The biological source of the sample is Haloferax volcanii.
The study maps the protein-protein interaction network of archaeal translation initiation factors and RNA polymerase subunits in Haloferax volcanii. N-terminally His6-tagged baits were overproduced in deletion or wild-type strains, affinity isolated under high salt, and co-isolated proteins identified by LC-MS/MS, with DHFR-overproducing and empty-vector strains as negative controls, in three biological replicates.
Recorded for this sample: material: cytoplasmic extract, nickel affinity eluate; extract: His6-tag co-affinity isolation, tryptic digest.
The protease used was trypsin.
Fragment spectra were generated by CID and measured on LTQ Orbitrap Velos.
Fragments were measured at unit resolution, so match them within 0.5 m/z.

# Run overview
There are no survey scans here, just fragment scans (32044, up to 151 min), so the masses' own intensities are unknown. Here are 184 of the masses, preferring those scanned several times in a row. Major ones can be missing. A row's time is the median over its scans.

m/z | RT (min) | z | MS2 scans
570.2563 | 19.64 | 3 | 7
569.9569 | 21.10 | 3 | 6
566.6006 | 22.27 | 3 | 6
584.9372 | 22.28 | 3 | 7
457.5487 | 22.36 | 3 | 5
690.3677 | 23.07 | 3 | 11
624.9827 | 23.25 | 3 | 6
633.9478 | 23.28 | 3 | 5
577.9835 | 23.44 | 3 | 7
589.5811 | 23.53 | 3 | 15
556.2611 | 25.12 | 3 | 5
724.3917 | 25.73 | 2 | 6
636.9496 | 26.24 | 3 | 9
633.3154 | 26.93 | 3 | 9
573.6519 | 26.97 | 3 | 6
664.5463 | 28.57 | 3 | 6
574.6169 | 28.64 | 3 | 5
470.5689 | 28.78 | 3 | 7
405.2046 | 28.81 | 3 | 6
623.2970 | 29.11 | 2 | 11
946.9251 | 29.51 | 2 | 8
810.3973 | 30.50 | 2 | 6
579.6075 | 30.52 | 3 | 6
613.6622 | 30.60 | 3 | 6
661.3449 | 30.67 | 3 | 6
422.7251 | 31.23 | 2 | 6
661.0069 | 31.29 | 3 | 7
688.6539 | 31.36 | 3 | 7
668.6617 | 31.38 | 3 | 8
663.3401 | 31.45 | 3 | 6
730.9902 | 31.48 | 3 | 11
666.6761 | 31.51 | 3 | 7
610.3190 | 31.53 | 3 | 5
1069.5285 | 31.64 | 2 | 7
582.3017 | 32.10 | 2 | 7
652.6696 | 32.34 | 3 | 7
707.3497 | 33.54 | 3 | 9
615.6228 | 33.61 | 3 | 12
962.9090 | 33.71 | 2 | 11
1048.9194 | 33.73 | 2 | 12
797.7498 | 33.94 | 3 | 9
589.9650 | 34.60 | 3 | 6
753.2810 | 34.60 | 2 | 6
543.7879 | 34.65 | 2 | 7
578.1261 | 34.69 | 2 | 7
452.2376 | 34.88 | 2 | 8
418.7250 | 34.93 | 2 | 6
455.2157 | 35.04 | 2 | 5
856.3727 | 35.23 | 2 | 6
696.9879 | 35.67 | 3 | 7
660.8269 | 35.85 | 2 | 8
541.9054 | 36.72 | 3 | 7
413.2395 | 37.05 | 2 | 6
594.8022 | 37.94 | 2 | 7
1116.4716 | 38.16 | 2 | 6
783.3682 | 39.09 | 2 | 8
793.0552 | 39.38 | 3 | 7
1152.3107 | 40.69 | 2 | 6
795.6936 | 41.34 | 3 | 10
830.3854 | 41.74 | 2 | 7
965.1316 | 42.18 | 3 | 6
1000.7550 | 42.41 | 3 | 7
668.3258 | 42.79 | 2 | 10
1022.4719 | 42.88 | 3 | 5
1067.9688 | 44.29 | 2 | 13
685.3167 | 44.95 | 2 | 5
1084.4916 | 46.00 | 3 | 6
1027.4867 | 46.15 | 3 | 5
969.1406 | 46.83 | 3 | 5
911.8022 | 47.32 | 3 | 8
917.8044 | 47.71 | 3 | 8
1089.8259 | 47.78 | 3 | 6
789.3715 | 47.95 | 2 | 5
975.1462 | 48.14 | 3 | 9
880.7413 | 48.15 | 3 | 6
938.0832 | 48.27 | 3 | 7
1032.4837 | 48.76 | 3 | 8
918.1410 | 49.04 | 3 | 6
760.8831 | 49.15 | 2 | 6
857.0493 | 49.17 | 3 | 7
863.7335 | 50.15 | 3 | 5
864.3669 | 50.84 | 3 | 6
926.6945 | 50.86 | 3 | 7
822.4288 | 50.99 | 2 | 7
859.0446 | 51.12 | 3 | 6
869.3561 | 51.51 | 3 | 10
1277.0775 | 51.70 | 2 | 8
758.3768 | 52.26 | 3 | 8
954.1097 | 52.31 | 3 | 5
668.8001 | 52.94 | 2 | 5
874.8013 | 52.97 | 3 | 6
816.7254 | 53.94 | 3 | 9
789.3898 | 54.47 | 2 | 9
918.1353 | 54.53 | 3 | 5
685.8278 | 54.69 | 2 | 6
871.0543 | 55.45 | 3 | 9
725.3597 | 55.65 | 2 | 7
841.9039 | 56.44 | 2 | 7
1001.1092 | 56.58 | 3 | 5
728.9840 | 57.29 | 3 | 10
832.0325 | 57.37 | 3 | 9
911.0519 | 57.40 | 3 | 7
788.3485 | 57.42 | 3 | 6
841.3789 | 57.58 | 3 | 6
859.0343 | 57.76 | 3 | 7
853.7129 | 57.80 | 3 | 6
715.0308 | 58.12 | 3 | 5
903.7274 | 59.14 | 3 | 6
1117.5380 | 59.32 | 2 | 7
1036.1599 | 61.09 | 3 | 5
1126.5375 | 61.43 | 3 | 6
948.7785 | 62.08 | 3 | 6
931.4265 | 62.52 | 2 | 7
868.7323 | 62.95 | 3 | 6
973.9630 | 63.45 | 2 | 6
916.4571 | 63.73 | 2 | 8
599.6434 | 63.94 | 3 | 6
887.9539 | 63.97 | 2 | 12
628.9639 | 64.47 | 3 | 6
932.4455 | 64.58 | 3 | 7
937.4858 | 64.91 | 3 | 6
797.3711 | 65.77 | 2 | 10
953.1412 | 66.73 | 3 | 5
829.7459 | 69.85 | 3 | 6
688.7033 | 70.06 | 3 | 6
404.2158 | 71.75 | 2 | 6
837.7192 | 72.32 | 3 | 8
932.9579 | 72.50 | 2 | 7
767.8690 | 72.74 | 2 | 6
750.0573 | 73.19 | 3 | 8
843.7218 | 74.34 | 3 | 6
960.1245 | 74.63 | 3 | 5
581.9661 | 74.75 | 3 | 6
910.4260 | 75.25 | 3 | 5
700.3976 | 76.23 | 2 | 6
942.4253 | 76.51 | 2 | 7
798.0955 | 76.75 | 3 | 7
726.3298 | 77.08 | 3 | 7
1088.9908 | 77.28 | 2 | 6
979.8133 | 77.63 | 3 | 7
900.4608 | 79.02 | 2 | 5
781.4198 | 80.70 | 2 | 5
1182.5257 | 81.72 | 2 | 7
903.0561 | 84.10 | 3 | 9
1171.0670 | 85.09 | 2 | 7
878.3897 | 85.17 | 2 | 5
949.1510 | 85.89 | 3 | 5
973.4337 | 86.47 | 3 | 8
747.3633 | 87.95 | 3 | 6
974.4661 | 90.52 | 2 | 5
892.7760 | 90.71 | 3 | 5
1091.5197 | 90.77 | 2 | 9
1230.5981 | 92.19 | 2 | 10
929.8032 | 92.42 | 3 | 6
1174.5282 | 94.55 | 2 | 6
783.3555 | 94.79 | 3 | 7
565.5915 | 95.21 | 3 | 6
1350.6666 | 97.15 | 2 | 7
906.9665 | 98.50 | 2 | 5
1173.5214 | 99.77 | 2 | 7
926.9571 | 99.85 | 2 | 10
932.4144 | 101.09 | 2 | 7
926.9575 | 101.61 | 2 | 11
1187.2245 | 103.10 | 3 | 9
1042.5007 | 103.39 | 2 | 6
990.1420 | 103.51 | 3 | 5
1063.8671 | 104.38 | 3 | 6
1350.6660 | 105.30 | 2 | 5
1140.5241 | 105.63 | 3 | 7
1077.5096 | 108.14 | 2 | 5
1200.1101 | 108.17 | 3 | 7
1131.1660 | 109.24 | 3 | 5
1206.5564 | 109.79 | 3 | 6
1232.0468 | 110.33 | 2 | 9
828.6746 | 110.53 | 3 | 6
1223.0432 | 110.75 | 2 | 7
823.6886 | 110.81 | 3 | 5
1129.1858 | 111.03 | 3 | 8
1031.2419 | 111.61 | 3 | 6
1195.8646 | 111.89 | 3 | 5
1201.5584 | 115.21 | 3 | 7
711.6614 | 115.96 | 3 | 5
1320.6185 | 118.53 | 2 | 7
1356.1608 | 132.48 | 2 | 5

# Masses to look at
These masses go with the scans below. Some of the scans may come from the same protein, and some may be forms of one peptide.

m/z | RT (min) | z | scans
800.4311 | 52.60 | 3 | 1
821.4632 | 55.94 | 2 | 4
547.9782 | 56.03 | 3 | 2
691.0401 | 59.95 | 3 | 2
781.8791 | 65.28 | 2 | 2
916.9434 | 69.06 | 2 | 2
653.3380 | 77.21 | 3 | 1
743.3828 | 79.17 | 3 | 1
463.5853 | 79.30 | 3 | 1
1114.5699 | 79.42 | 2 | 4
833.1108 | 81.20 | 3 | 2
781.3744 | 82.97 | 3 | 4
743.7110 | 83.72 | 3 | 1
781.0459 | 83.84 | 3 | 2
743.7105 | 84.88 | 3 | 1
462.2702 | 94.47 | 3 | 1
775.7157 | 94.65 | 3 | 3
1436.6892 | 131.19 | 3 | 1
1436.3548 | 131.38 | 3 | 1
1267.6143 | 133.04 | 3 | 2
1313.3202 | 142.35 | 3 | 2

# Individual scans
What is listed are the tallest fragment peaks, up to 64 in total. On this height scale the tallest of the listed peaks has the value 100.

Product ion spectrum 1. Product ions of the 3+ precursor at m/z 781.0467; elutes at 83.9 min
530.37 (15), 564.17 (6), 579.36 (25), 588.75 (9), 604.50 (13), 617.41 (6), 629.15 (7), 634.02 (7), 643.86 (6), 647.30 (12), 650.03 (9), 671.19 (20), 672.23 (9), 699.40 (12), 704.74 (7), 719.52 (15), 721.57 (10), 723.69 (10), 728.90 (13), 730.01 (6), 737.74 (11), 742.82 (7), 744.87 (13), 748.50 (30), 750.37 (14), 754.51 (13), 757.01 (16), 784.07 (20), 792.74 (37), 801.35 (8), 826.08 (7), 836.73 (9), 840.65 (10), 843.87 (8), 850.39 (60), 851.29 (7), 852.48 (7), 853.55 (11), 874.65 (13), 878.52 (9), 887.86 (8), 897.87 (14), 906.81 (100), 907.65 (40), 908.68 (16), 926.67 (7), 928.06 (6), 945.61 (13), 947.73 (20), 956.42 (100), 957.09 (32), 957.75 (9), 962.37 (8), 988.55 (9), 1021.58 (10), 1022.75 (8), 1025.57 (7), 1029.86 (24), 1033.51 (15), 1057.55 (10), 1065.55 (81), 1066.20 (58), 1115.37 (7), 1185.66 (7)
Putative peptide: LVAM[+15.9949]VLDAATRYNGMDETAQR (confident)
Protein: Aldo/keto reductase (JK351_04475, A0A8T5CLV1)
Fragment annotation:
- 530.37: b5
- 579.36: b11++
- 604.50: y5
- 671.19: y11++
- 719.52: y6
- 721.57: y12++
- 757.01: y13++
- 792.74: y14++
- 906.81: y16++
- 956.42: y17++
- 1021.58: y9
- 1022.75: y9 M+1
- 1029.86: y18++

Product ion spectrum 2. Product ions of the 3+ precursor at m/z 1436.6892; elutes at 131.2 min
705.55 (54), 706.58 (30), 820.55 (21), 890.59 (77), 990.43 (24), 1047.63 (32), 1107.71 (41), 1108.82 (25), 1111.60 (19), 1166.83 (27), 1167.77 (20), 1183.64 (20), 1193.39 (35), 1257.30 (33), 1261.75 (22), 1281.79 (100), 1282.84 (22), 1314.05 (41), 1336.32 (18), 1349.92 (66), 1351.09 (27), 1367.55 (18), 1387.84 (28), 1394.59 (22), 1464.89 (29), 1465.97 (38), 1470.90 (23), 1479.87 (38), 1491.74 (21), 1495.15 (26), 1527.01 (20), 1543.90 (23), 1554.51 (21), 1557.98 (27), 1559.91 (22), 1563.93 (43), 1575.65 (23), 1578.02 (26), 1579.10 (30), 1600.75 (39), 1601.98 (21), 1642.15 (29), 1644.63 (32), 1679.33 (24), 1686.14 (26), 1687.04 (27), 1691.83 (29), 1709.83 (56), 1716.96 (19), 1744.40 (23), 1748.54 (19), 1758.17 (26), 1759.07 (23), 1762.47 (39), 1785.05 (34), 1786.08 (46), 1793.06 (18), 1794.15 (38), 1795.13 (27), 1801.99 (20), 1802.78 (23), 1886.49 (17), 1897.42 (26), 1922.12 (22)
Putative peptide: SFDRLGVDYIDLYQ[+0.9840]VHGLEYESELDEITADDGALAAFR isolated at M+1 (fairly confident) or SFDRLGVDYIDLYQVHGLEYESELDEITADDGALAAFR isolated at M+2 (doubtful)
Protein: Aldo/keto reductase (JK351_04475, A0A8T5CLV1)
Fragment annotation for the first candidate:
- 705.55: y7
- 706.58: y7 M+1
- 820.55: y8
- 890.59: b8
- 1107.71: y11
- 1108.82: y11 M+1
- 1111.60: b19++
- 1166.83: b10
- 1167.77: b10 M+1
- 1193.39: y22++ or b20++
- 1261.75: y23++
- 1281.79: b11
- 1282.84: b11 M+1
- 1349.92: y13
- 1351.09: y13 M+1
- 1464.89: y14
- 1470.90: b25-H2O++
- 1479.87: b25++
- 1557.98: b13
- 1559.91: y15-H2O
- 1578.02: y15
- 1579.10: y15 M+1
- 1600.75: b27++
- 1744.40: b30++
- 1786.08: b15
- 1793.06: b31-H2O++
- 1794.15: y17
- 1795.13: y17 M+1
- 1801.99: b31++

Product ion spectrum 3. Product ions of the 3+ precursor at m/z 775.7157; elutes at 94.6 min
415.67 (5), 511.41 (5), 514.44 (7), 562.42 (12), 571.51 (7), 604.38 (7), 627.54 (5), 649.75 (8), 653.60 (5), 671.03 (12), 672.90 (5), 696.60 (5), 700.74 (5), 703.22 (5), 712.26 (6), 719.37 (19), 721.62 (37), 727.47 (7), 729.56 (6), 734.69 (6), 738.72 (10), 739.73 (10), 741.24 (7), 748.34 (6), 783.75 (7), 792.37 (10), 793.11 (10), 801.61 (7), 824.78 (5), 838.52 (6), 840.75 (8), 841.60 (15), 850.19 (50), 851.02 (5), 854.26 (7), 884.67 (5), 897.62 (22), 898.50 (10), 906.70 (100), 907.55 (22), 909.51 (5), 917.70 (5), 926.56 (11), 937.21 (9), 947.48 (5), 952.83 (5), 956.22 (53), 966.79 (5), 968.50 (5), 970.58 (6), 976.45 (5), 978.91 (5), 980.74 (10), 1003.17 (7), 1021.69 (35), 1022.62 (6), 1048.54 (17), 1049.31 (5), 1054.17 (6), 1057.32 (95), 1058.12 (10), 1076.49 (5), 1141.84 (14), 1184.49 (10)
Relative to scan 1, this peptide measures about 15.99 Da lighter. Recurring here: scan 1's y5, y6, y11++, y12++, y14++, y16++ and y17++. Shifted by that mass, divided by the ion's charge: scan 1's b5 to 514.44, b11++ to 571.51.
Putative peptide: LVAMVLDAATRYNGMDETAQR (confident)
Protein: Aldo/keto reductase (JK351_04475, A0A8T5CLV1)
Fragment annotation:
- 514.44: b5
- 562.42: b11-H2O++
- 571.51: b11++
- 604.38: y5
- 627.54: b6
- 671.03: y11++
- 719.37: y6
- 721.62: y12++
- 738.72: b14++
- 792.37: y14++
- 850.19: y15++
- 884.67: b9
- 897.62: y16-H2O++
- 906.70: y16++
- 956.22: y17++
- 1021.69: y18++ or y9
- 1057.32: y19++
- 1141.84: b11
- 1184.49: y10

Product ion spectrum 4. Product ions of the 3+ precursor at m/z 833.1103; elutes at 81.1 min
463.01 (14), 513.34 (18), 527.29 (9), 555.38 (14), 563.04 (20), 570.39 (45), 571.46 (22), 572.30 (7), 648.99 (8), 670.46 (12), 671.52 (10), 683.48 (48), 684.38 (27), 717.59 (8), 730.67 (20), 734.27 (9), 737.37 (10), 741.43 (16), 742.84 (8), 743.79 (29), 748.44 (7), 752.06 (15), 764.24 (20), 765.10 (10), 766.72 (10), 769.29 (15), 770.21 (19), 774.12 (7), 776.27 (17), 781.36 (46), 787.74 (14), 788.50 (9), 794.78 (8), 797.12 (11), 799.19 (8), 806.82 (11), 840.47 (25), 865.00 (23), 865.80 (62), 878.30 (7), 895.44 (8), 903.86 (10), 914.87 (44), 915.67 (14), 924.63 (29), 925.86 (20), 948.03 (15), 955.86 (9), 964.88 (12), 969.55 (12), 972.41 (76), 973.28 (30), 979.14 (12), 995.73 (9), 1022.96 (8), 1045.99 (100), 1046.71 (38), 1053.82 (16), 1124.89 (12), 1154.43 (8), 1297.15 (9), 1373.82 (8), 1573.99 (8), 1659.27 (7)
Putative peptide: GVNHFDVAPTYGDAELKLGPKLR (confident)
Protein: Aldo/keto reductase (JK351_04475, A0A8T5CLV1)
Fragment annotation:
- 463.01: y8++
- 513.34: y4
- 527.29: a5 or y9++
- 555.38: b5
- 563.04: y10++
- 570.39: y5
- 571.46: y5 M+1
- 648.99: y12++
- 670.46: b6
- 683.48: y6
- 684.38: y6 M+1
- 730.67: y13++
- 741.43: a7
- 769.29: b7
- 781.36: y14++ or y21+++
- 787.74: b15++
- 840.47: b8
- 865.00: y16++
- 914.87: y17++
- 924.63: y8
- 964.88: b18++
- 972.41: y18++
- 1045.99: y19++
- 1053.82: y9

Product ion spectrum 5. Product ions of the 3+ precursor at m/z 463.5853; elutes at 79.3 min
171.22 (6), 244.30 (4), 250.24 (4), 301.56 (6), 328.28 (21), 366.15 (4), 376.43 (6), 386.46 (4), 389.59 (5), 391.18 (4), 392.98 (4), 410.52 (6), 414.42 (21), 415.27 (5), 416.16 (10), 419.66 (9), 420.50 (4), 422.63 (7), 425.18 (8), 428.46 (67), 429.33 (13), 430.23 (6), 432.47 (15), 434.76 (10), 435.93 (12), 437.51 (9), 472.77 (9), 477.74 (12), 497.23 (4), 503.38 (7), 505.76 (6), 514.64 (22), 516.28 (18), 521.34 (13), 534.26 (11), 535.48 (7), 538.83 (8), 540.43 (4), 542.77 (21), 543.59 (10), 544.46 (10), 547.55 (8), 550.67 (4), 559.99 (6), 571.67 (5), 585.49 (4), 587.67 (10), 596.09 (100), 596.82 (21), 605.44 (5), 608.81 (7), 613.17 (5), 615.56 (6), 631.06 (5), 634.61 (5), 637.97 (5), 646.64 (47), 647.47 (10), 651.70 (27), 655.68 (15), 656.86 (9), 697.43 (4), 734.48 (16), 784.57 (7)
Putative peptide: PTYGDAELKLGPK (confident)
Protein: Aldo/keto reductase (JK351_04475, A0A8T5CLV1)
Fragment annotation:
- 171.22: a2
- 244.30: y2
- 328.28: y6++
- 392.98: y7++
- 414.42: y4
- 415.27: y4 M+1
- 428.46: y8++
- 514.64: y10++
- 534.26: b5
- 542.77: y5
- 543.59: y5 M+1
- 596.09: y11++
- 605.44: b6
- 646.64: y12++
- 655.68: y6
- 656.86: y6 M+1
- 734.48: b7
- 784.57: y7

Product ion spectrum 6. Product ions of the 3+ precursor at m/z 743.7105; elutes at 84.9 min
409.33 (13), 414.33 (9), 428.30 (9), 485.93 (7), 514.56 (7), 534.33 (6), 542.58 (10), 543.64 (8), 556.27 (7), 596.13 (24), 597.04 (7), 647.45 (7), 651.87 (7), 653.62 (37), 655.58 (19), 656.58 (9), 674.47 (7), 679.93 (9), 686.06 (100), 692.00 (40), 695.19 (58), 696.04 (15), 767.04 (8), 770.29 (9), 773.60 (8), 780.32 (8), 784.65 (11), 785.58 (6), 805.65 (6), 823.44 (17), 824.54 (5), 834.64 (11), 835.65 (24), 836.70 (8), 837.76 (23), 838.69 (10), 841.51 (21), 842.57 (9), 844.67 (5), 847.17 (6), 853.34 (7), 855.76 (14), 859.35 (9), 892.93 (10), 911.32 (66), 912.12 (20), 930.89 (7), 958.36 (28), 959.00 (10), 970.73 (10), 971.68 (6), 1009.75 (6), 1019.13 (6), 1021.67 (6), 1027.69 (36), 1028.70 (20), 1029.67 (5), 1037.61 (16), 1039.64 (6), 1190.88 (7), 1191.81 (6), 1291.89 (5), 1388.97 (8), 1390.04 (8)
Relative to scan 4, the neutral mass is about 268.20 Da lighter. Shifted by that mass, divided by the ion's charge: that scan's y12++ to 514.56 (y10++ here), y13++ to 596.13 (y11++ here), y17++ to 780.32 (y15++ here).
Putative peptide: GVN[+0.9840]HFDVAPTYGDAELKLGPK (fairly confident)
Protein: Aldo/keto reductase (JK351_04475, A0A8T5CLV1)
Fragment annotation:
- 409.33: b4
- 414.33: y4
- 428.30: y8++
- 485.93: y9++
- 514.56: y10++
- 542.58: y5
- 556.27: b5
- 596.13: y11++
- 653.62: y18+++
- 655.58: y6
- 656.58: y6 M+1
- 686.06: y13-H2O++ or y19-H2O+++
- 692.00: y19+++
- 695.19: y13++
- 780.32: y15++
- 784.65: y7
- 785.58: y7 M+1
- 823.44: b8-H2O
- 835.65: b16-H2O++
- 837.76: y16++
- 841.51: b8
- 842.57: b8 M+1
- 844.67: b16++
- 855.76: y8
- 911.32: y17++
- 970.73: y9
- 971.68: y9 M+1
- 1009.75: y10-H2O
- 1021.67: b10-H2O
- 1027.69: y10
- 1028.70: y10 M+1
- 1039.64: b10
- 1190.88: y11
- 1191.81: y11 M+1
- 1291.89: y12
- 1388.97: y13
- 1390.04: y13 M+1

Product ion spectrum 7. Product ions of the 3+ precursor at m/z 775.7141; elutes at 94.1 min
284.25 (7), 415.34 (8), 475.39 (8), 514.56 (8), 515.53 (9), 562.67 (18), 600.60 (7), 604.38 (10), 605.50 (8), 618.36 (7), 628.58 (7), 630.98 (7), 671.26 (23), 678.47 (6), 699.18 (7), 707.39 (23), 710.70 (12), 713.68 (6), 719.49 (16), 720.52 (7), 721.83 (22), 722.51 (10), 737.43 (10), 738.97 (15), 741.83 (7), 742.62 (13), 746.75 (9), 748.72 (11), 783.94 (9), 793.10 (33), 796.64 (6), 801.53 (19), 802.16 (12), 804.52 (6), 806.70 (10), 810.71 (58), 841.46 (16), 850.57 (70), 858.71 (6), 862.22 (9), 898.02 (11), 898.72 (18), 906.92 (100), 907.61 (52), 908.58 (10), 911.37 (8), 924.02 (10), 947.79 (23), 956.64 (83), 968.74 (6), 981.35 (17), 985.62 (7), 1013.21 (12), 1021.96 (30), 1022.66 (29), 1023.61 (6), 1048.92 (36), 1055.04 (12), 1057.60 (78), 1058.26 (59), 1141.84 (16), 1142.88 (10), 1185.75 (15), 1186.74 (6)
The same precursor as scan 3. Shared peaks include scan 3's b5, b11, y5, y6, y11++ and y12++.
Putative peptide: LVAMVLDAATRYNGMDETAQR (confident)
Protein: Aldo/keto reductase (JK351_04475, A0A8T5CLV1)
Fragment annotation:
- 284.25: b3
- 415.34: b4
- 475.39: y4
- 514.56: b5
- 562.67: b11-H2O++
- 604.38: y5
- 671.26: y11++
- 719.49: y6
- 720.52: y6 M+1
- 721.83: y12++
- 742.62: b7
- 850.57: y7
- 907.61: y8
- 908.58: y8 M+1
- 985.62: b10
- 1021.96: y18++
- 1141.84: b11
- 1142.88: b11 M+1

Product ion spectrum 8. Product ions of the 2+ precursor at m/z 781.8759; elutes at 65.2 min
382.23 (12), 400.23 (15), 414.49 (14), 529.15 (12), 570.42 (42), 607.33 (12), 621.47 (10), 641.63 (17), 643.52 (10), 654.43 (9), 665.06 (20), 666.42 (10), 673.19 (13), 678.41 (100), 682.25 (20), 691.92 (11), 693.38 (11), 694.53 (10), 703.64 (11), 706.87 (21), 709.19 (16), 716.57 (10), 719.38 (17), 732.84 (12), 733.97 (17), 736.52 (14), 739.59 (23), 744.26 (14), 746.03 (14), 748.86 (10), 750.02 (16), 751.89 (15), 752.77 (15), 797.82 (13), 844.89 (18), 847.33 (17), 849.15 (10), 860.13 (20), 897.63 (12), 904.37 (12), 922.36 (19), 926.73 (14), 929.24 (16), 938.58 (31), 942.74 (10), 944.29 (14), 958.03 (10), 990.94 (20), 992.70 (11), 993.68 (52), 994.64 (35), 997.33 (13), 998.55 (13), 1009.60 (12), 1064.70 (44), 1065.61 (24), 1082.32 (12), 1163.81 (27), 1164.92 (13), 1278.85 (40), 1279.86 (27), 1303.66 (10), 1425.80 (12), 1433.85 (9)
Putative peptide: HFDVAPTYGDAELK (confident)
Protein: Aldo/keto reductase (JK351_04475, A0A8T5CLV1)
Fragment annotation:
- 382.23: b3-H2O
- 400.23: b3
- 570.42: b5
- 993.68: y9
- 994.64: y9 M+1
- 1064.70: y10
- 1065.61: y10 M+1
- 1163.81: y11
- 1164.92: y11 M+1
- 1278.85: y12
- 1279.86: y12 M+1
- 1303.66: b12
- 1425.80: y13

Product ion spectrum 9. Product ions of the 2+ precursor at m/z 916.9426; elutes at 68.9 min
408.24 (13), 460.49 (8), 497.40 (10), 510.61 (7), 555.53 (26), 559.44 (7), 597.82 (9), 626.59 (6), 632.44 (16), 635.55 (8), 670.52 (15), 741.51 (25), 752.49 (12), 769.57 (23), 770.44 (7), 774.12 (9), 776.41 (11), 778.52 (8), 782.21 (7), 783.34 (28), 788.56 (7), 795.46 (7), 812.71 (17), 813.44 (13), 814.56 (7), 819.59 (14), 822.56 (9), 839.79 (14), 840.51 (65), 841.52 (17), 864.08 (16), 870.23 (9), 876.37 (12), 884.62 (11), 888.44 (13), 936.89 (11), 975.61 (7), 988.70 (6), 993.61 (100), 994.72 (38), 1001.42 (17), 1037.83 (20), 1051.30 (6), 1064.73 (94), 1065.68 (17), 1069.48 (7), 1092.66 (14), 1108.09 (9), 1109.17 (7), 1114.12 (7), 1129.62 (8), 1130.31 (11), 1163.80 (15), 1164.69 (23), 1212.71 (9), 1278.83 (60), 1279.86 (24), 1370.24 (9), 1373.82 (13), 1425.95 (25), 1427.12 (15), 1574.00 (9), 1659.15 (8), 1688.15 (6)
Against scan 8, this peptide measures about 270.13 Da heavier. Recurring here: that scan's y9, y10, y11, y12 and y13. Moved by the same mass: scan 8's b3 to 670.52 (b6 here), b5 to 840.51 (b8 here), b12 to 1574.00 (b15 here).
Putative peptide: GVNHFDVAPTYGDAELK (confident)
Protein: Aldo/keto reductase (JK351_04475, A0A8T5CLV1)
Fragment annotation:
- 408.24: b4
- 460.49: y4
- 497.40: y9++
- 555.53: b5
- 632.44: y6
- 670.52: b6
- 741.51: a7
- 752.49: b7-NH3
- 769.57: b7
- 770.44: b7 M+1
- 778.52: y7-NH3
- 782.21: y14++
- 795.46: y7
- 822.56: b8-H2O
- 840.51: b8
- 841.52: b8 M+1
- 975.61: y9-H2O
- 993.61: y9
- 994.72: y9 M+1
- 1064.73: y10
- 1065.68: y10 M+1
- 1163.80: y11
- 1278.83: y12
- 1279.86: y12 M+1
- 1373.82: b13
- 1425.95: y13
- 1427.12: y13 M+1
- 1574.00: b15

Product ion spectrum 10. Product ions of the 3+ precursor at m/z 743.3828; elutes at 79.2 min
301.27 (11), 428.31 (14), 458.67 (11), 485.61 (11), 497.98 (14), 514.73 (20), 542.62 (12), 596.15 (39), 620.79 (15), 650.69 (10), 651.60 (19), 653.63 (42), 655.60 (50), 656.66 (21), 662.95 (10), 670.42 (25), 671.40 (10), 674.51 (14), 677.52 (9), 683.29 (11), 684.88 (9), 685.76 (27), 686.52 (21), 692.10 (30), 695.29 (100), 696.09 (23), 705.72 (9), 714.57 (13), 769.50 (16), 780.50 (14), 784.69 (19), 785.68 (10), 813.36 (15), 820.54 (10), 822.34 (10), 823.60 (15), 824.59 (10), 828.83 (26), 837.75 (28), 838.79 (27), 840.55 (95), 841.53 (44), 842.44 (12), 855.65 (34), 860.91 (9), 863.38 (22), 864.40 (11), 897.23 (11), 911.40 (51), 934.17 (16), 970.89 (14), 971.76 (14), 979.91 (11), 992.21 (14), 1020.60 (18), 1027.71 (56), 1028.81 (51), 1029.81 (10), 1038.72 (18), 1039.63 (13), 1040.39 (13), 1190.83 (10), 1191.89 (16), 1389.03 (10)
Compared with scan 6, the neutral mass is about 0.98 Da lighter. Shared peaks include scan 6's y8, y10, y11, y11++, y13++, y16++, y17++ and y18+++.
Putative peptide: GVNHFDVAPTYGDAELKLGPK (confident)
Protein: Aldo/keto reductase (JK351_04475, A0A8T5CLV1)
Fragment annotation:
- 301.27: y3
- 542.62: y5
- 596.15: y11++
- 653.63: y18+++
- 655.60: y6
- 656.66: y6 M+1
- 670.42: b6
- 671.40: b6 M+1
- 695.29: y13++
- 769.50: b7
- 784.69: y7
- 785.68: y7 M+1
- 837.75: y16++
- 840.55: b8
- 841.53: b8 M+1
- 855.65: y8
- 911.40: y17++
- 979.91: y18++
- 1020.60: b10-H2O
- 1027.71: y10
- 1038.72: b10
- 1039.63: b10 M+1
- 1190.83: y11

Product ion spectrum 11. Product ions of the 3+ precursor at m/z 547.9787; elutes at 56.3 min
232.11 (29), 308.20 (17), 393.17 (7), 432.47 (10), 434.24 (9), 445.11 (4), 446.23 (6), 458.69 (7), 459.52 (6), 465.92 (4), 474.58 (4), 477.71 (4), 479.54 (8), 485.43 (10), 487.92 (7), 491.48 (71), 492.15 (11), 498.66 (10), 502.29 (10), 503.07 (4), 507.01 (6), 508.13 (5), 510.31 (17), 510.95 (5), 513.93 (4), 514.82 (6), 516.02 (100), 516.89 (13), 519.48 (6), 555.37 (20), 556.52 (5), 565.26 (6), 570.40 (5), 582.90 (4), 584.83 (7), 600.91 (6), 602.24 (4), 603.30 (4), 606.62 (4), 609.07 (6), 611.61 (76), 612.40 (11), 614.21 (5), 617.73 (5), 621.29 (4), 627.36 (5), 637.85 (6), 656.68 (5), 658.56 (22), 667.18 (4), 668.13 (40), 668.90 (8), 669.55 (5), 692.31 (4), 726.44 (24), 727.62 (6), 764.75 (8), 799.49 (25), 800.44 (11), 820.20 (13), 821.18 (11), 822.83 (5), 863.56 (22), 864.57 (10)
Putative peptide: IGHIGLTSHGNPGLIR (confident)
Protein: Aldo/keto reductase (JK351_04475, A0A8T5CLV1)
Fragment annotation:
- 308.20: b3
- 432.47: y8++
- 491.48: y14+++
- 510.31: y15+++
- 555.37: y5
- 556.52: y5 M+1
- 582.90: y11++
- 611.61: y12++
- 668.13: y13++
- 692.31: b7
- 726.44: y7
- 727.62: y7 M+1
- 863.56: y8
- 864.57: y8 M+1

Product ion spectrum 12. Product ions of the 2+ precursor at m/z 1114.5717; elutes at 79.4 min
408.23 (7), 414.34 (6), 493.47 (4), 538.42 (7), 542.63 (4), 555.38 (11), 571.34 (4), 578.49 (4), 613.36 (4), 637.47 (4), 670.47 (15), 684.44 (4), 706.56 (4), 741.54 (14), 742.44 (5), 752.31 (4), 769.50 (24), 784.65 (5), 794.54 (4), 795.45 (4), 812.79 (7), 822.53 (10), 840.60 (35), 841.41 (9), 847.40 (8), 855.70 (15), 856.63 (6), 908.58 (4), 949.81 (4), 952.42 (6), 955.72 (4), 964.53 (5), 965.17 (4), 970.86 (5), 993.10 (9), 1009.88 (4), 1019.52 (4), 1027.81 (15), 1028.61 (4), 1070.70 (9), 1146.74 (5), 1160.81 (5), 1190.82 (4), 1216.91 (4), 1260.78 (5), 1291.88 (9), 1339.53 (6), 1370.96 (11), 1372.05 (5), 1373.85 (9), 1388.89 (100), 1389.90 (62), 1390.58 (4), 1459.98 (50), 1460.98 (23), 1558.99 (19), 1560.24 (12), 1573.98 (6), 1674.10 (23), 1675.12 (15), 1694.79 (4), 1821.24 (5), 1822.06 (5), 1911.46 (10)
Same neutral mass as scan 10, at another charge and at about the same time. Recurring here: scan 10's b6, b7, b8, y5, y7, y8, y10 and y11.
Putative peptide: GVNHFDVAPTYGDAELKLGPK (confident)
Protein: Aldo/keto reductase (JK351_04475, A0A8T5CLV1)
Fragment annotation:
- 408.23: b4
- 414.34: y4
- 538.42: b5-NH3
- 542.63: y5
- 555.38: b5
- 670.47: b6
- 741.54: a7
- 769.50: b7
- 784.65: y7
- 822.53: b8-H2O
- 840.60: b8
- 841.41: b8 M+1
- 855.70: y8
- 856.63: y8 M+1
- 993.10: b19++
- 1009.88: y10-H2O
- 1027.81: y10
- 1028.61: y10 M+1
- 1190.82: y11
- 1291.88: y12
- 1370.96: y13-H2O
- 1372.05: y13-H2O M+1
- 1373.85: b13
- 1388.89: y13
- 1389.90: y13 M+1
- 1459.98: y14
- 1460.98: y14 M+1
- 1558.99: y15
- 1573.98: b15
- 1674.10: y16
- 1675.12: y16 M+1
- 1821.24: y17
- 1822.06: y17 M+1

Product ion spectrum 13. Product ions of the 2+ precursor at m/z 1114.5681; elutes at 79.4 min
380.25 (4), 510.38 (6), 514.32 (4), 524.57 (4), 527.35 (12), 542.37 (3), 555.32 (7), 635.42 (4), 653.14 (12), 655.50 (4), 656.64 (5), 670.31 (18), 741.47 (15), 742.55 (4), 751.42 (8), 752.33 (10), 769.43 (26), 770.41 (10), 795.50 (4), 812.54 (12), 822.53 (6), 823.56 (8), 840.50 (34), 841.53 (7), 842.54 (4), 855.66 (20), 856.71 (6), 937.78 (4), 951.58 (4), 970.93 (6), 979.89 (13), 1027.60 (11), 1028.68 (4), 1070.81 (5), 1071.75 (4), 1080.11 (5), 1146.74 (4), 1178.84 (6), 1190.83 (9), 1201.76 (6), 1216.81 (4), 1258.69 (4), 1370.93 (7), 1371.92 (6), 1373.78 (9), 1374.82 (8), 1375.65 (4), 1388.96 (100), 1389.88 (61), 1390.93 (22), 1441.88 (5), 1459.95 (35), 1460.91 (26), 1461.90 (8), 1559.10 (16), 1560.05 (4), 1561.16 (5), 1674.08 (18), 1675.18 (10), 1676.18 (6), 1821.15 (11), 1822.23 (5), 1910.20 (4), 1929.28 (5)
The same neutral mass as scan 10, at another charge and at about the same time. Shared peaks include scan 10's b7, b8, y5, y6, y8, y10, y11 and y18++.
Putative peptide: GVNHFDVAPTYGDAELKLGPK (confident)
Protein: Aldo/keto reductase (JK351_04475, A0A8T5CLV1)
Fragment annotation:
- 380.25: a4
- 524.57: y5-H2O
- 527.35: a5
- 542.37: y5
- 555.32: b5
- 655.50: y6
- 670.31: b6
- 741.47: a7
- 751.42: b7-H2O
- 752.33: b7-NH3
- 769.43: b7
- 770.41: b7 M+1
- 812.54: a8
- 822.53: b8-H2O
- 823.56: b8-NH3
- 840.50: b8
- 841.53: b8 M+1
- 855.66: y8
- 856.71: y8 M+1
- 937.78: b9
- 979.89: y18++
- 1027.60: y10
- 1028.68: y10 M+1
- 1190.83: y11
- 1201.76: b11
- 1258.69: b12
- 1370.93: y13-H2O
- 1373.78: b13
- 1374.82: b13 M+1
- 1388.96: y13
- 1389.88: y13 M+1
- 1441.88: y14-H2O
- 1459.95: y14
- 1460.91: y14 M+1
- 1559.10: y15
- 1560.05: y15 M+1
- 1674.08: y16
- 1675.18: y16 M+1
- 1821.15: y17
- 1822.23: y17 M+1
- 1910.20: b18-H2O

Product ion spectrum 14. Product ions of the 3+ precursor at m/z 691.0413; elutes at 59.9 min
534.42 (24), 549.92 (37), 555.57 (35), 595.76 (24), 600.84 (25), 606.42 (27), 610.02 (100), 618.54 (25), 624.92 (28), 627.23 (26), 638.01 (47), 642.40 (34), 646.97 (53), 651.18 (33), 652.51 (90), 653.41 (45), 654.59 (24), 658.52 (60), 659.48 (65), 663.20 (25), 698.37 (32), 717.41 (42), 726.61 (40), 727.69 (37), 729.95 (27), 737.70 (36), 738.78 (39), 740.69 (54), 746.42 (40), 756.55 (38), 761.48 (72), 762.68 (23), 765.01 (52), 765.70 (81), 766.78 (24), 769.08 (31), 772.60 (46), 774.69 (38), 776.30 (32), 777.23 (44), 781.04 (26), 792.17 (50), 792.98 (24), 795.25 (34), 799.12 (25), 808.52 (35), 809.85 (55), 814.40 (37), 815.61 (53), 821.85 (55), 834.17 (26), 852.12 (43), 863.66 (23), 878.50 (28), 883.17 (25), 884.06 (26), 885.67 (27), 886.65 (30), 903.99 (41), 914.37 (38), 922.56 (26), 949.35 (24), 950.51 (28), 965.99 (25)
Putative peptide: DEGKIGHIGLTSHGNPGLIR (leaning)
Protein: Aldo/keto reductase (JK351_04475, A0A8T5CLV1), if the peptide is right
Fragment annotation:
- 726.61: y7
- 765.01: y15++
- 863.66: y8
- 885.67: y17++
- 914.37: y18++
- 949.35: b19++
- 950.51: y9

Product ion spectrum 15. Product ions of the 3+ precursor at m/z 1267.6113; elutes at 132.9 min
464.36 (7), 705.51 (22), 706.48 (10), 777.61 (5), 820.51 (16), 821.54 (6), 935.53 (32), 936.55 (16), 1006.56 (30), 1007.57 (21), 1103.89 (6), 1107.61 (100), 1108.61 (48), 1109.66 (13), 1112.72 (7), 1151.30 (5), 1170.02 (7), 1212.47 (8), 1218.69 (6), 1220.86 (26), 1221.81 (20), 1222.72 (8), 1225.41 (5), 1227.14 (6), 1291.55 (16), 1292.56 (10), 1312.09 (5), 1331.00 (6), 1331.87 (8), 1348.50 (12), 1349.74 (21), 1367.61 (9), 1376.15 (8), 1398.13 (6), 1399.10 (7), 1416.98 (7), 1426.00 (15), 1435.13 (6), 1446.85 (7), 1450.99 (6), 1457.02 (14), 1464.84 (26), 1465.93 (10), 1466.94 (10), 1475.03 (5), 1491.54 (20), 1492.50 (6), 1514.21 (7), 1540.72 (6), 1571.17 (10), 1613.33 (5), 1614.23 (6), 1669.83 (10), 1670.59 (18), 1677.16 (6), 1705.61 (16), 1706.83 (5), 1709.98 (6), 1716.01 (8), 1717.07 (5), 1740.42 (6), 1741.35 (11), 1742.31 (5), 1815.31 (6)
Putative peptide: LGVDYIDLYQVHGLEYESELDEITADDGALAAFR (fairly confident)
Protein: Aldo/keto reductase (JK351_04475, A0A8T5CLV1)
Fragment annotation:
- 464.36: y4
- 705.51: y7
- 706.48: y7 M+1
- 820.51: y8
- 821.54: y8 M+1
- 935.53: y9
- 936.55: y9 M+1
- 1006.56: y10
- 1007.57: y10 M+1
- 1107.61: y11
- 1108.61: y11 M+1
- 1112.72: b19++
- 1220.86: y12
- 1221.81: y12 M+1
- 1291.55: b22++
- 1349.74: y13
- 1398.13: b24++
- 1446.85: y14-H2O
- 1457.02: y26++
- 1464.84: y14
- 1465.93: y14 M+1
- 1491.54: b26++
- 1571.17: y28++
- 1716.01: b15
- 1717.07: b15 M+1
- 1740.42: b32++

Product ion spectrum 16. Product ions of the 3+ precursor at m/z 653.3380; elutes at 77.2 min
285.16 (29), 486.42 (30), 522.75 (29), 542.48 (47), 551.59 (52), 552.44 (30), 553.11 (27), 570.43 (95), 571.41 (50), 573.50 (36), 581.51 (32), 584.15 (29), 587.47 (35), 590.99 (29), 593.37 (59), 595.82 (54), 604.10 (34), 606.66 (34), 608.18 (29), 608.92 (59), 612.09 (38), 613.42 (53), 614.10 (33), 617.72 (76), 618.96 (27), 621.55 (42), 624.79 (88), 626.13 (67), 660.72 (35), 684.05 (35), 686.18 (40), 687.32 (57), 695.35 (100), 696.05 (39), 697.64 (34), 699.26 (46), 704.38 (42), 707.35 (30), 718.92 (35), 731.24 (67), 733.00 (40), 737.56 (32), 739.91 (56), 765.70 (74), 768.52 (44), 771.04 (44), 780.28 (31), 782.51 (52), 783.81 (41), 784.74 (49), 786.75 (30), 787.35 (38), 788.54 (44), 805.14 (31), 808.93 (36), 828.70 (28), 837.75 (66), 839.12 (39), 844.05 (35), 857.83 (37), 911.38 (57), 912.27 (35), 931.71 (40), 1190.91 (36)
Relative to scan 13, the neutral mass is about 270.13 Da lighter. Shared peaks include scan 13's y5 and y11. Shifted by that mass: scan 13's b5 to 285.16 (b2 here), b8 to 570.43 (b5 here).
Putative peptide: HFDVAPTYGDAELKLGPK (confident)
Protein: Aldo/keto reductase (JK351_04475, A0A8T5CLV1)
Fragment annotation:
- 285.16: b2
- 542.48: y5
- 570.43: b5
- 595.82: y11++
- 695.35: y13++
- 768.52: b7
- 780.28: y15++
- 784.74: y7
- 828.70: y16-H2O++
- 837.75: y16++
- 911.38: y17++
- 1190.91: y11

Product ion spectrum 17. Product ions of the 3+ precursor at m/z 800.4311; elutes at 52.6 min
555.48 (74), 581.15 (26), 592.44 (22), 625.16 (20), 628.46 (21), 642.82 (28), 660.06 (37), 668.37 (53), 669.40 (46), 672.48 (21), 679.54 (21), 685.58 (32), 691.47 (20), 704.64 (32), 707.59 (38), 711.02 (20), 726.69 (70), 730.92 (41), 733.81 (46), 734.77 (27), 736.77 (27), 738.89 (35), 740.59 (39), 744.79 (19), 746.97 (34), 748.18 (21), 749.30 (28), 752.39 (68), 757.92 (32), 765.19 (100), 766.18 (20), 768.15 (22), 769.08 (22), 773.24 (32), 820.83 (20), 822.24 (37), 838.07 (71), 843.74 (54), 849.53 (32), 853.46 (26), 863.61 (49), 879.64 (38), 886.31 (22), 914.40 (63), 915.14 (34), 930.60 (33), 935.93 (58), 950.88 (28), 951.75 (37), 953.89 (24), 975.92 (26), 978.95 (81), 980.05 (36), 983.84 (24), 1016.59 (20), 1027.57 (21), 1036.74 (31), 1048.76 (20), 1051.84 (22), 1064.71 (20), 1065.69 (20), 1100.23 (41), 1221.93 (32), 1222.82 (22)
Compared with scan 11, the neutral mass is about 757.36 Da heavier. Recurring here: scan 11's y5, y7, y8 and y13++.
Putative peptide: EAKDEGKIGHIGLTSHGNPGLIR (confident)
Protein: Aldo/keto reductase (JK351_04475, A0A8T5CLV1)
Fragment annotation:
- 555.48: y5
- 581.15: b11-H2O++
- 668.37: y13++
- 691.47: y20+++
- 726.69: y7
- 736.77: y14++
- 765.19: y15++
- 769.08: b15++
- 853.46: b8-H2O
- 863.61: y8
- 914.40: y18++
- 978.95: y19++
- 1051.84: y10
- 1100.23: y21++
- 1221.93: y12
- 1222.82: y12 M+1

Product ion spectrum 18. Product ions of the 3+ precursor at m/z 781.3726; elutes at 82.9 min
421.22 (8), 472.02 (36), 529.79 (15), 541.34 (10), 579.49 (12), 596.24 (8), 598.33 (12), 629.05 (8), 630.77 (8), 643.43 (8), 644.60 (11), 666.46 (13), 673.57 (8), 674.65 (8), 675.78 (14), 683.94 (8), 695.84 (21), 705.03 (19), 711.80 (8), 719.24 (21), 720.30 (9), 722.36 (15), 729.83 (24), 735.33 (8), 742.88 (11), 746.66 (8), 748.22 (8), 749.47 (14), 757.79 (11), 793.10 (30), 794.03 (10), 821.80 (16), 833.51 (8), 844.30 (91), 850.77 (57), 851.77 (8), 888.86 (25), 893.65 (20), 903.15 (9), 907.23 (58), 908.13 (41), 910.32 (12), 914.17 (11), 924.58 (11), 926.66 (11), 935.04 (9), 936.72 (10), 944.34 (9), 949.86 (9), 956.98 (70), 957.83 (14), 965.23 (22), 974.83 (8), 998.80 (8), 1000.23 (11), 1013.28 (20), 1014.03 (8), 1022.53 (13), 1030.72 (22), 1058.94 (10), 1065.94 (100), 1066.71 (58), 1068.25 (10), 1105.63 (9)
Compared with scan 1, the neutral mass is about 0.98 Da heavier. Shared peaks include scan 1's b11++, y14++ and y16++.
Putative peptide: LVAM[+15.9949]VLDAATRYNGMDETAQ[+0.9840]R (leaning) or LVAM[+15.9949]VLDAATRYN[+0.9840]GMDETAQR (doubtful)
Protein: Aldo/keto reductase (JK351_04475, A0A8T5CLV1)
Fragment annotation for the first candidate:
- 579.49: b11++
- 643.43: b6
- 746.66: b14++
- 793.10: y14++
- 850.77: y15++
- 907.23: y16++
- 1022.53: y9
- 1065.94: y19++

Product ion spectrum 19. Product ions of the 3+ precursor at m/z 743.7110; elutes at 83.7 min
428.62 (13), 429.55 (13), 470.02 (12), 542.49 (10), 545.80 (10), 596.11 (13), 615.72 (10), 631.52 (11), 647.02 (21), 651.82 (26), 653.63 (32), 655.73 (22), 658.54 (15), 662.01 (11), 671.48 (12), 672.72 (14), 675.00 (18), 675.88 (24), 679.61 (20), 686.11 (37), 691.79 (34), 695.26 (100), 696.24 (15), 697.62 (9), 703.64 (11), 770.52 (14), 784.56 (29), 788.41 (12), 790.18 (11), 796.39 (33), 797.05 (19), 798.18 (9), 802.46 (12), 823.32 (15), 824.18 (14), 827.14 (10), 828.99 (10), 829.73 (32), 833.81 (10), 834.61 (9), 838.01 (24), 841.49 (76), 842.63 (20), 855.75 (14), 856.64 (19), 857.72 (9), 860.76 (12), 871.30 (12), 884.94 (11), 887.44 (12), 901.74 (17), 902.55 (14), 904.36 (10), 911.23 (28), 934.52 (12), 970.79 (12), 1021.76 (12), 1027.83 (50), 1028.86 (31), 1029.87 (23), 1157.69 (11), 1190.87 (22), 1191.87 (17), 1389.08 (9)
The same precursor as scan 6. Recurring here: that scan's y10, y11, y11++, y13, y13++, y17++, y18+++ and y19+++.
Putative peptide: GVN[+0.9840]HFDVAPTYGDAELKLGPK (leaning)
Protein: Aldo/keto reductase (JK351_04475, A0A8T5CLV1), if the peptide is right
Fragment annotation:
- 428.62: y8++
- 470.02: b9++
- 542.49: y5
- 596.11: y11++
- 653.63: y18+++
- 655.73: y6
- 671.48: b6
- 686.11: y13-H2O++ or y19-H2O+++
- 691.79: y19+++
- 695.26: y13++
- 770.52: b7
- 784.56: y7
- 841.49: b8
- 842.63: b8 M+1
- 855.75: y8
- 911.23: y17++
- 970.79: y9
- 1027.83: y10
- 1028.86: y10 M+1
- 1190.87: y11
- 1191.87: y11 M+1
- 1389.08: y13

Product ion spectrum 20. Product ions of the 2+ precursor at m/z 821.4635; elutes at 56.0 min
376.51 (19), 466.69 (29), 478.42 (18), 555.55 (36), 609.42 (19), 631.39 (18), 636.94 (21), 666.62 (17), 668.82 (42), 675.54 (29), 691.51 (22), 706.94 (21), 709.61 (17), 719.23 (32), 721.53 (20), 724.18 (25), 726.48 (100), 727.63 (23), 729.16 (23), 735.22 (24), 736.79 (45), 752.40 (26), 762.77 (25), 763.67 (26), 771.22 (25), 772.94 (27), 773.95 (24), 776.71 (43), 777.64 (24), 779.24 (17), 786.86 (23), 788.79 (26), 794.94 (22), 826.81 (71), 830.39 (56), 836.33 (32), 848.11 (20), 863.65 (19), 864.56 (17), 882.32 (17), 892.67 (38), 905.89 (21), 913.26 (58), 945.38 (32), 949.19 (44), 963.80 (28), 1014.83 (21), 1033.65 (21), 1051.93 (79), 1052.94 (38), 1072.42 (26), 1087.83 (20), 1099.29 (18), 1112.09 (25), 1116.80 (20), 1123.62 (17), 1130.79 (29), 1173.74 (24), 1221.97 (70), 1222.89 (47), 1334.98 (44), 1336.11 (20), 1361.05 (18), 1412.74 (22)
Same neutral mass as scan 11, in a different charge state and at about the same time. Recurring here: that scan's y5, y7 and y8.
Putative peptide: IGHIGLTSHGNPGLIR (confident)
Protein: Aldo/keto reductase (JK351_04475, A0A8T5CLV1)
Fragment annotation:
- 478.42: b5
- 555.55: y5
- 709.61: y7-NH3
- 726.48: y7
- 727.63: y7 M+1
- 736.79: y14++
- 863.65: y8
- 1033.65: y10-H2O
- 1051.93: y10
- 1052.94: y10 M+1
- 1087.83: b11
- 1221.97: y12
- 1222.89: y12 M+1
- 1334.98: y13
- 1336.11: y13 M+1

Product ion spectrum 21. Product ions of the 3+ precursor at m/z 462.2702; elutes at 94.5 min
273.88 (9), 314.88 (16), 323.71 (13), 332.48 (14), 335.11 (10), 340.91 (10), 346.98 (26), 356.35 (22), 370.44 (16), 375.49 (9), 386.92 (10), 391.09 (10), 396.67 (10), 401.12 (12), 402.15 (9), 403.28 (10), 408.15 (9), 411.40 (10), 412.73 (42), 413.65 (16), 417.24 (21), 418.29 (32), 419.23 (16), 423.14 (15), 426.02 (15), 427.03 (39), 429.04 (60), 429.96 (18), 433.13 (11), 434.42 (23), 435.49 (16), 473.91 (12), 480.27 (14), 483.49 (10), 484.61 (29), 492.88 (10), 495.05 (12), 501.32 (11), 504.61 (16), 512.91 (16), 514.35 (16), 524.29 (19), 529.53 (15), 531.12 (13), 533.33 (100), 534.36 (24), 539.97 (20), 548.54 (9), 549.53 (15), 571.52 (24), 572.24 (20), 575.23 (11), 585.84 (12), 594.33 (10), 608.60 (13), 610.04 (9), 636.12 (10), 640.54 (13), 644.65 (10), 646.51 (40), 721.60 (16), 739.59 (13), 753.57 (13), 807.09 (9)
Putative peptide: PKLVAMVLDAATR (confident)
Protein: Aldo/keto reductase (JK351_04475, A0A8T5CLV1)
Fragment annotation:
- 323.71: y6++
- 370.44: b7++
- 418.29: y4
- 427.03: b8++
- 484.61: b9++
- 533.33: y5
- 534.36: y5 M+1
- 640.54: b6
- 644.65: y12++
- 646.51: y6
- 739.59: b7

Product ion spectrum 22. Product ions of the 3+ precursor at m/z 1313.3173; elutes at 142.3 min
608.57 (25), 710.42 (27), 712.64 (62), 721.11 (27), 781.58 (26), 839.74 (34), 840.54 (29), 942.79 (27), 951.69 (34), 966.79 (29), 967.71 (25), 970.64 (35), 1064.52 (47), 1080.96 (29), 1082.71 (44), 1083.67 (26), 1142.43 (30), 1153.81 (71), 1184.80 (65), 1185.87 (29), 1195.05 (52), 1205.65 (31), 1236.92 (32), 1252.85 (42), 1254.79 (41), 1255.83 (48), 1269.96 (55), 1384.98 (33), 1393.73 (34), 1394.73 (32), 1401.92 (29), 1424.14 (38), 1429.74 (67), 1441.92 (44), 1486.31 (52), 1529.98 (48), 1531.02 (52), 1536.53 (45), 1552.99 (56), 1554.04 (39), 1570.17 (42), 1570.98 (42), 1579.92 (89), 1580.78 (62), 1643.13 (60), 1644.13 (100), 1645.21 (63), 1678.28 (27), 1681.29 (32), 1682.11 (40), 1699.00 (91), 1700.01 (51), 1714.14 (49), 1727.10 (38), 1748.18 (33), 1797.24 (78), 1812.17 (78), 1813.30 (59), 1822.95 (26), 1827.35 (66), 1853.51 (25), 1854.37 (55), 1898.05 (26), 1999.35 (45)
Putative peptide: ALGDTGHESTIATFGAIALNWLEQEGANQMVEHVLSK (confident)
Protein: Aldo/keto reductase (JK351_04475, A0A8T5CLV1)
Fragment annotation:
- 712.64: y6
- 781.58: b8
- 942.79: y8
- 951.69: b10-H2O
- 1064.52: b21++
- 1082.71: b11
- 1083.67: b11 M+1
- 1153.81: b12
- 1184.80: y10
- 1185.87: y10 M+1
- 1195.05: y33+++
- 1254.79: b13
- 1255.83: y11
- 1401.92: b14
- 1441.92: y13
- 1529.98: b16
- 1531.02: b16 M+1
- 1570.17: y14
- 1570.98: y14 M+1
- 1643.13: b17
- 1644.13: y30++
- 1678.28: b32++
- 1699.00: y15
- 1700.01: y15 M+1
- 1714.14: b18
- 1812.17: y16
- 1813.30: y16 M+1

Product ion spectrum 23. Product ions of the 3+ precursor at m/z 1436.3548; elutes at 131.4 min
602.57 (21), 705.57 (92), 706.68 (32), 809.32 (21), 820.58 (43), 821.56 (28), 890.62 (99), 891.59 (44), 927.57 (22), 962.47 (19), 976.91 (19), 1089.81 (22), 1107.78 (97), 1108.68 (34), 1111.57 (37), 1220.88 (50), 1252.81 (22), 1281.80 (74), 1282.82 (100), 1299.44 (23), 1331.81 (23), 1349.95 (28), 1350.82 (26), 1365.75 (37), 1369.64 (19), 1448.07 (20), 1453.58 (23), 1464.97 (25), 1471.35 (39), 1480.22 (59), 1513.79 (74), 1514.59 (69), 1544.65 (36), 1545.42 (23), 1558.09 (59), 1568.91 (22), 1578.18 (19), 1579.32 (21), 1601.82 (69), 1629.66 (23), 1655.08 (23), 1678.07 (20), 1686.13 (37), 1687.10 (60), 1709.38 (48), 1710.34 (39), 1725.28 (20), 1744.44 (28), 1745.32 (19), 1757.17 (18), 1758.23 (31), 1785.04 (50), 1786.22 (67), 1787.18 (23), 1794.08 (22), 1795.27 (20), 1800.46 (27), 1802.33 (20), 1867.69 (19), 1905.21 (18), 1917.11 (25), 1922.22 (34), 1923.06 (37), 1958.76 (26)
Compared with scan 15, this peptide measures about 506.23 Da heavier. Recurring here: scan 15's y7, y8, y11, y12, y13 and y14. Shifted by that mass, divided by the ion's charge: that scan's b19++ to 1365.75 (b23++ here), b22++ to 1544.65 (b26++ here), b26++ to 1744.44 (b30++ here).
Putative peptide: SFDRLGVDYIDLYQ[+0.9840]VHGLEYESELDEITADDGALAAFR (leaning)
Protein: Aldo/keto reductase (JK351_04475, A0A8T5CLV1), if the peptide is right
Fragment annotation:
- 705.57: y7
- 706.68: y7 M+1
- 820.58: y8
- 821.56: y8 M+1
- 890.62: b8
- 891.59: b8 M+1
- 1107.78: y11
- 1108.68: y11 M+1
- 1111.57: b19++
- 1220.88: y12
- 1252.81: y23-H2O++
- 1281.80: b11
- 1331.81: y13-H2O
- 1349.95: y13
- 1350.82: y13 M+1
- 1365.75: b23++
- 1464.97: y14
- 1513.79: y27++
- 1544.65: b26++
- 1678.07: b29-H2O++
- 1687.10: b29++
- 1709.38: y30++
- 1744.44: b30++
- 1794.08: y17
- 1795.27: y17 M+1

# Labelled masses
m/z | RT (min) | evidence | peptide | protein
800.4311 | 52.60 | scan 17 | EAKDEGKIGHIGLTSHGNPGLIR | Aldo/keto reductase (A0A8T5CLV1)
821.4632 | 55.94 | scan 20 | IGHIGLTSHGNPGLIR | Aldo/keto reductase (A0A8T5CLV1)
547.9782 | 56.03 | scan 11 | IGHIGLTSHGNPGLIR | Aldo/keto reductase (A0A8T5CLV1)
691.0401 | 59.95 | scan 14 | DEGKIGHIGLTSHGNPGLIR (uncertain) | Aldo/keto reductase (A0A8T5CLV1), if the peptide is right
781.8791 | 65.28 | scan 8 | HFDVAPTYGDAELK | Aldo/keto reductase (A0A8T5CLV1)
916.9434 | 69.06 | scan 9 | GVNHFDVAPTYGDAELK | Aldo/keto reductase (A0A8T5CLV1)
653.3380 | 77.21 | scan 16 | HFDVAPTYGDAELKLGPK | Aldo/keto reductase (A0A8T5CLV1)
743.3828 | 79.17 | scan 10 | GVNHFDVAPTYGDAELKLGPK | Aldo/keto reductase (A0A8T5CLV1)
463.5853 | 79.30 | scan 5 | PTYGDAELKLGPK | Aldo/keto reductase (A0A8T5CLV1)
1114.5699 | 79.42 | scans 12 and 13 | GVNHFDVAPTYGDAELKLGPK | Aldo/keto reductase (A0A8T5CLV1)
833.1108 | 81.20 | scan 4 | GVNHFDVAPTYGDAELKLGPKLR | Aldo/keto reductase (A0A8T5CLV1)
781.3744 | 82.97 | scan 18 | LVAM[+15.9949]VLDAATRYNGMDETAQ[+0.9840]R (site uncertain) | Aldo/keto reductase (A0A8T5CLV1)
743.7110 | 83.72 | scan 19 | GVN[+0.9840]HFDVAPTYGDAELKLGPK (uncertain) | Aldo/keto reductase (A0A8T5CLV1), if the peptide is right
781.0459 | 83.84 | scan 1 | LVAM[+15.9949]VLDAATRYNGMDETAQR | Aldo/keto reductase (A0A8T5CLV1)
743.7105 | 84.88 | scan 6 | GVN[+0.9840]HFDVAPTYGDAELKLGPK | Aldo/keto reductase (A0A8T5CLV1)
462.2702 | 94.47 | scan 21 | PKLVAMVLDAATR | Aldo/keto reductase (A0A8T5CLV1)
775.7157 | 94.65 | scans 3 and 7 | LVAMVLDAATRYNGMDETAQR | Aldo/keto reductase (A0A8T5CLV1)
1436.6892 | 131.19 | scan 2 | SFDRLGVDYIDLYQ[+0.9840]VHGLEYESELDEITADDGALAAFR isolated at M+1 | Aldo/keto reductase (A0A8T5CLV1)
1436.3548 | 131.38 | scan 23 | SFDRLGVDYIDLYQ[+0.9840]VHGLEYESELDEITADDGALAAFR (uncertain) | Aldo/keto reductase (A0A8T5CLV1), if the peptide is right
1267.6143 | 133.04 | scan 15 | LGVDYIDLYQVHGLEYESELDEITADDGALAAFR | Aldo/keto reductase (A0A8T5CLV1)
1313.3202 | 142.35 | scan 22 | ALGDTGHESTIATFGAIALNWLEQEGANQMVEHVLSK | Aldo/keto reductase (A0A8T5CLV1)

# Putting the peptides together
- Scans 1, 2, 3, 4, 5, 6, 7, 8, 9, 10, 11, 12, 13, 15, 16, 17, 18, 20, 21 and 22: 13 peptides of Aldo/keto reductase (JK351_04475, A0A8T5CLV1). These scans cover residues 5-64, 91-151 and 253-275 of its 294 residues. Scans 14, 19 and 23 may belong here too.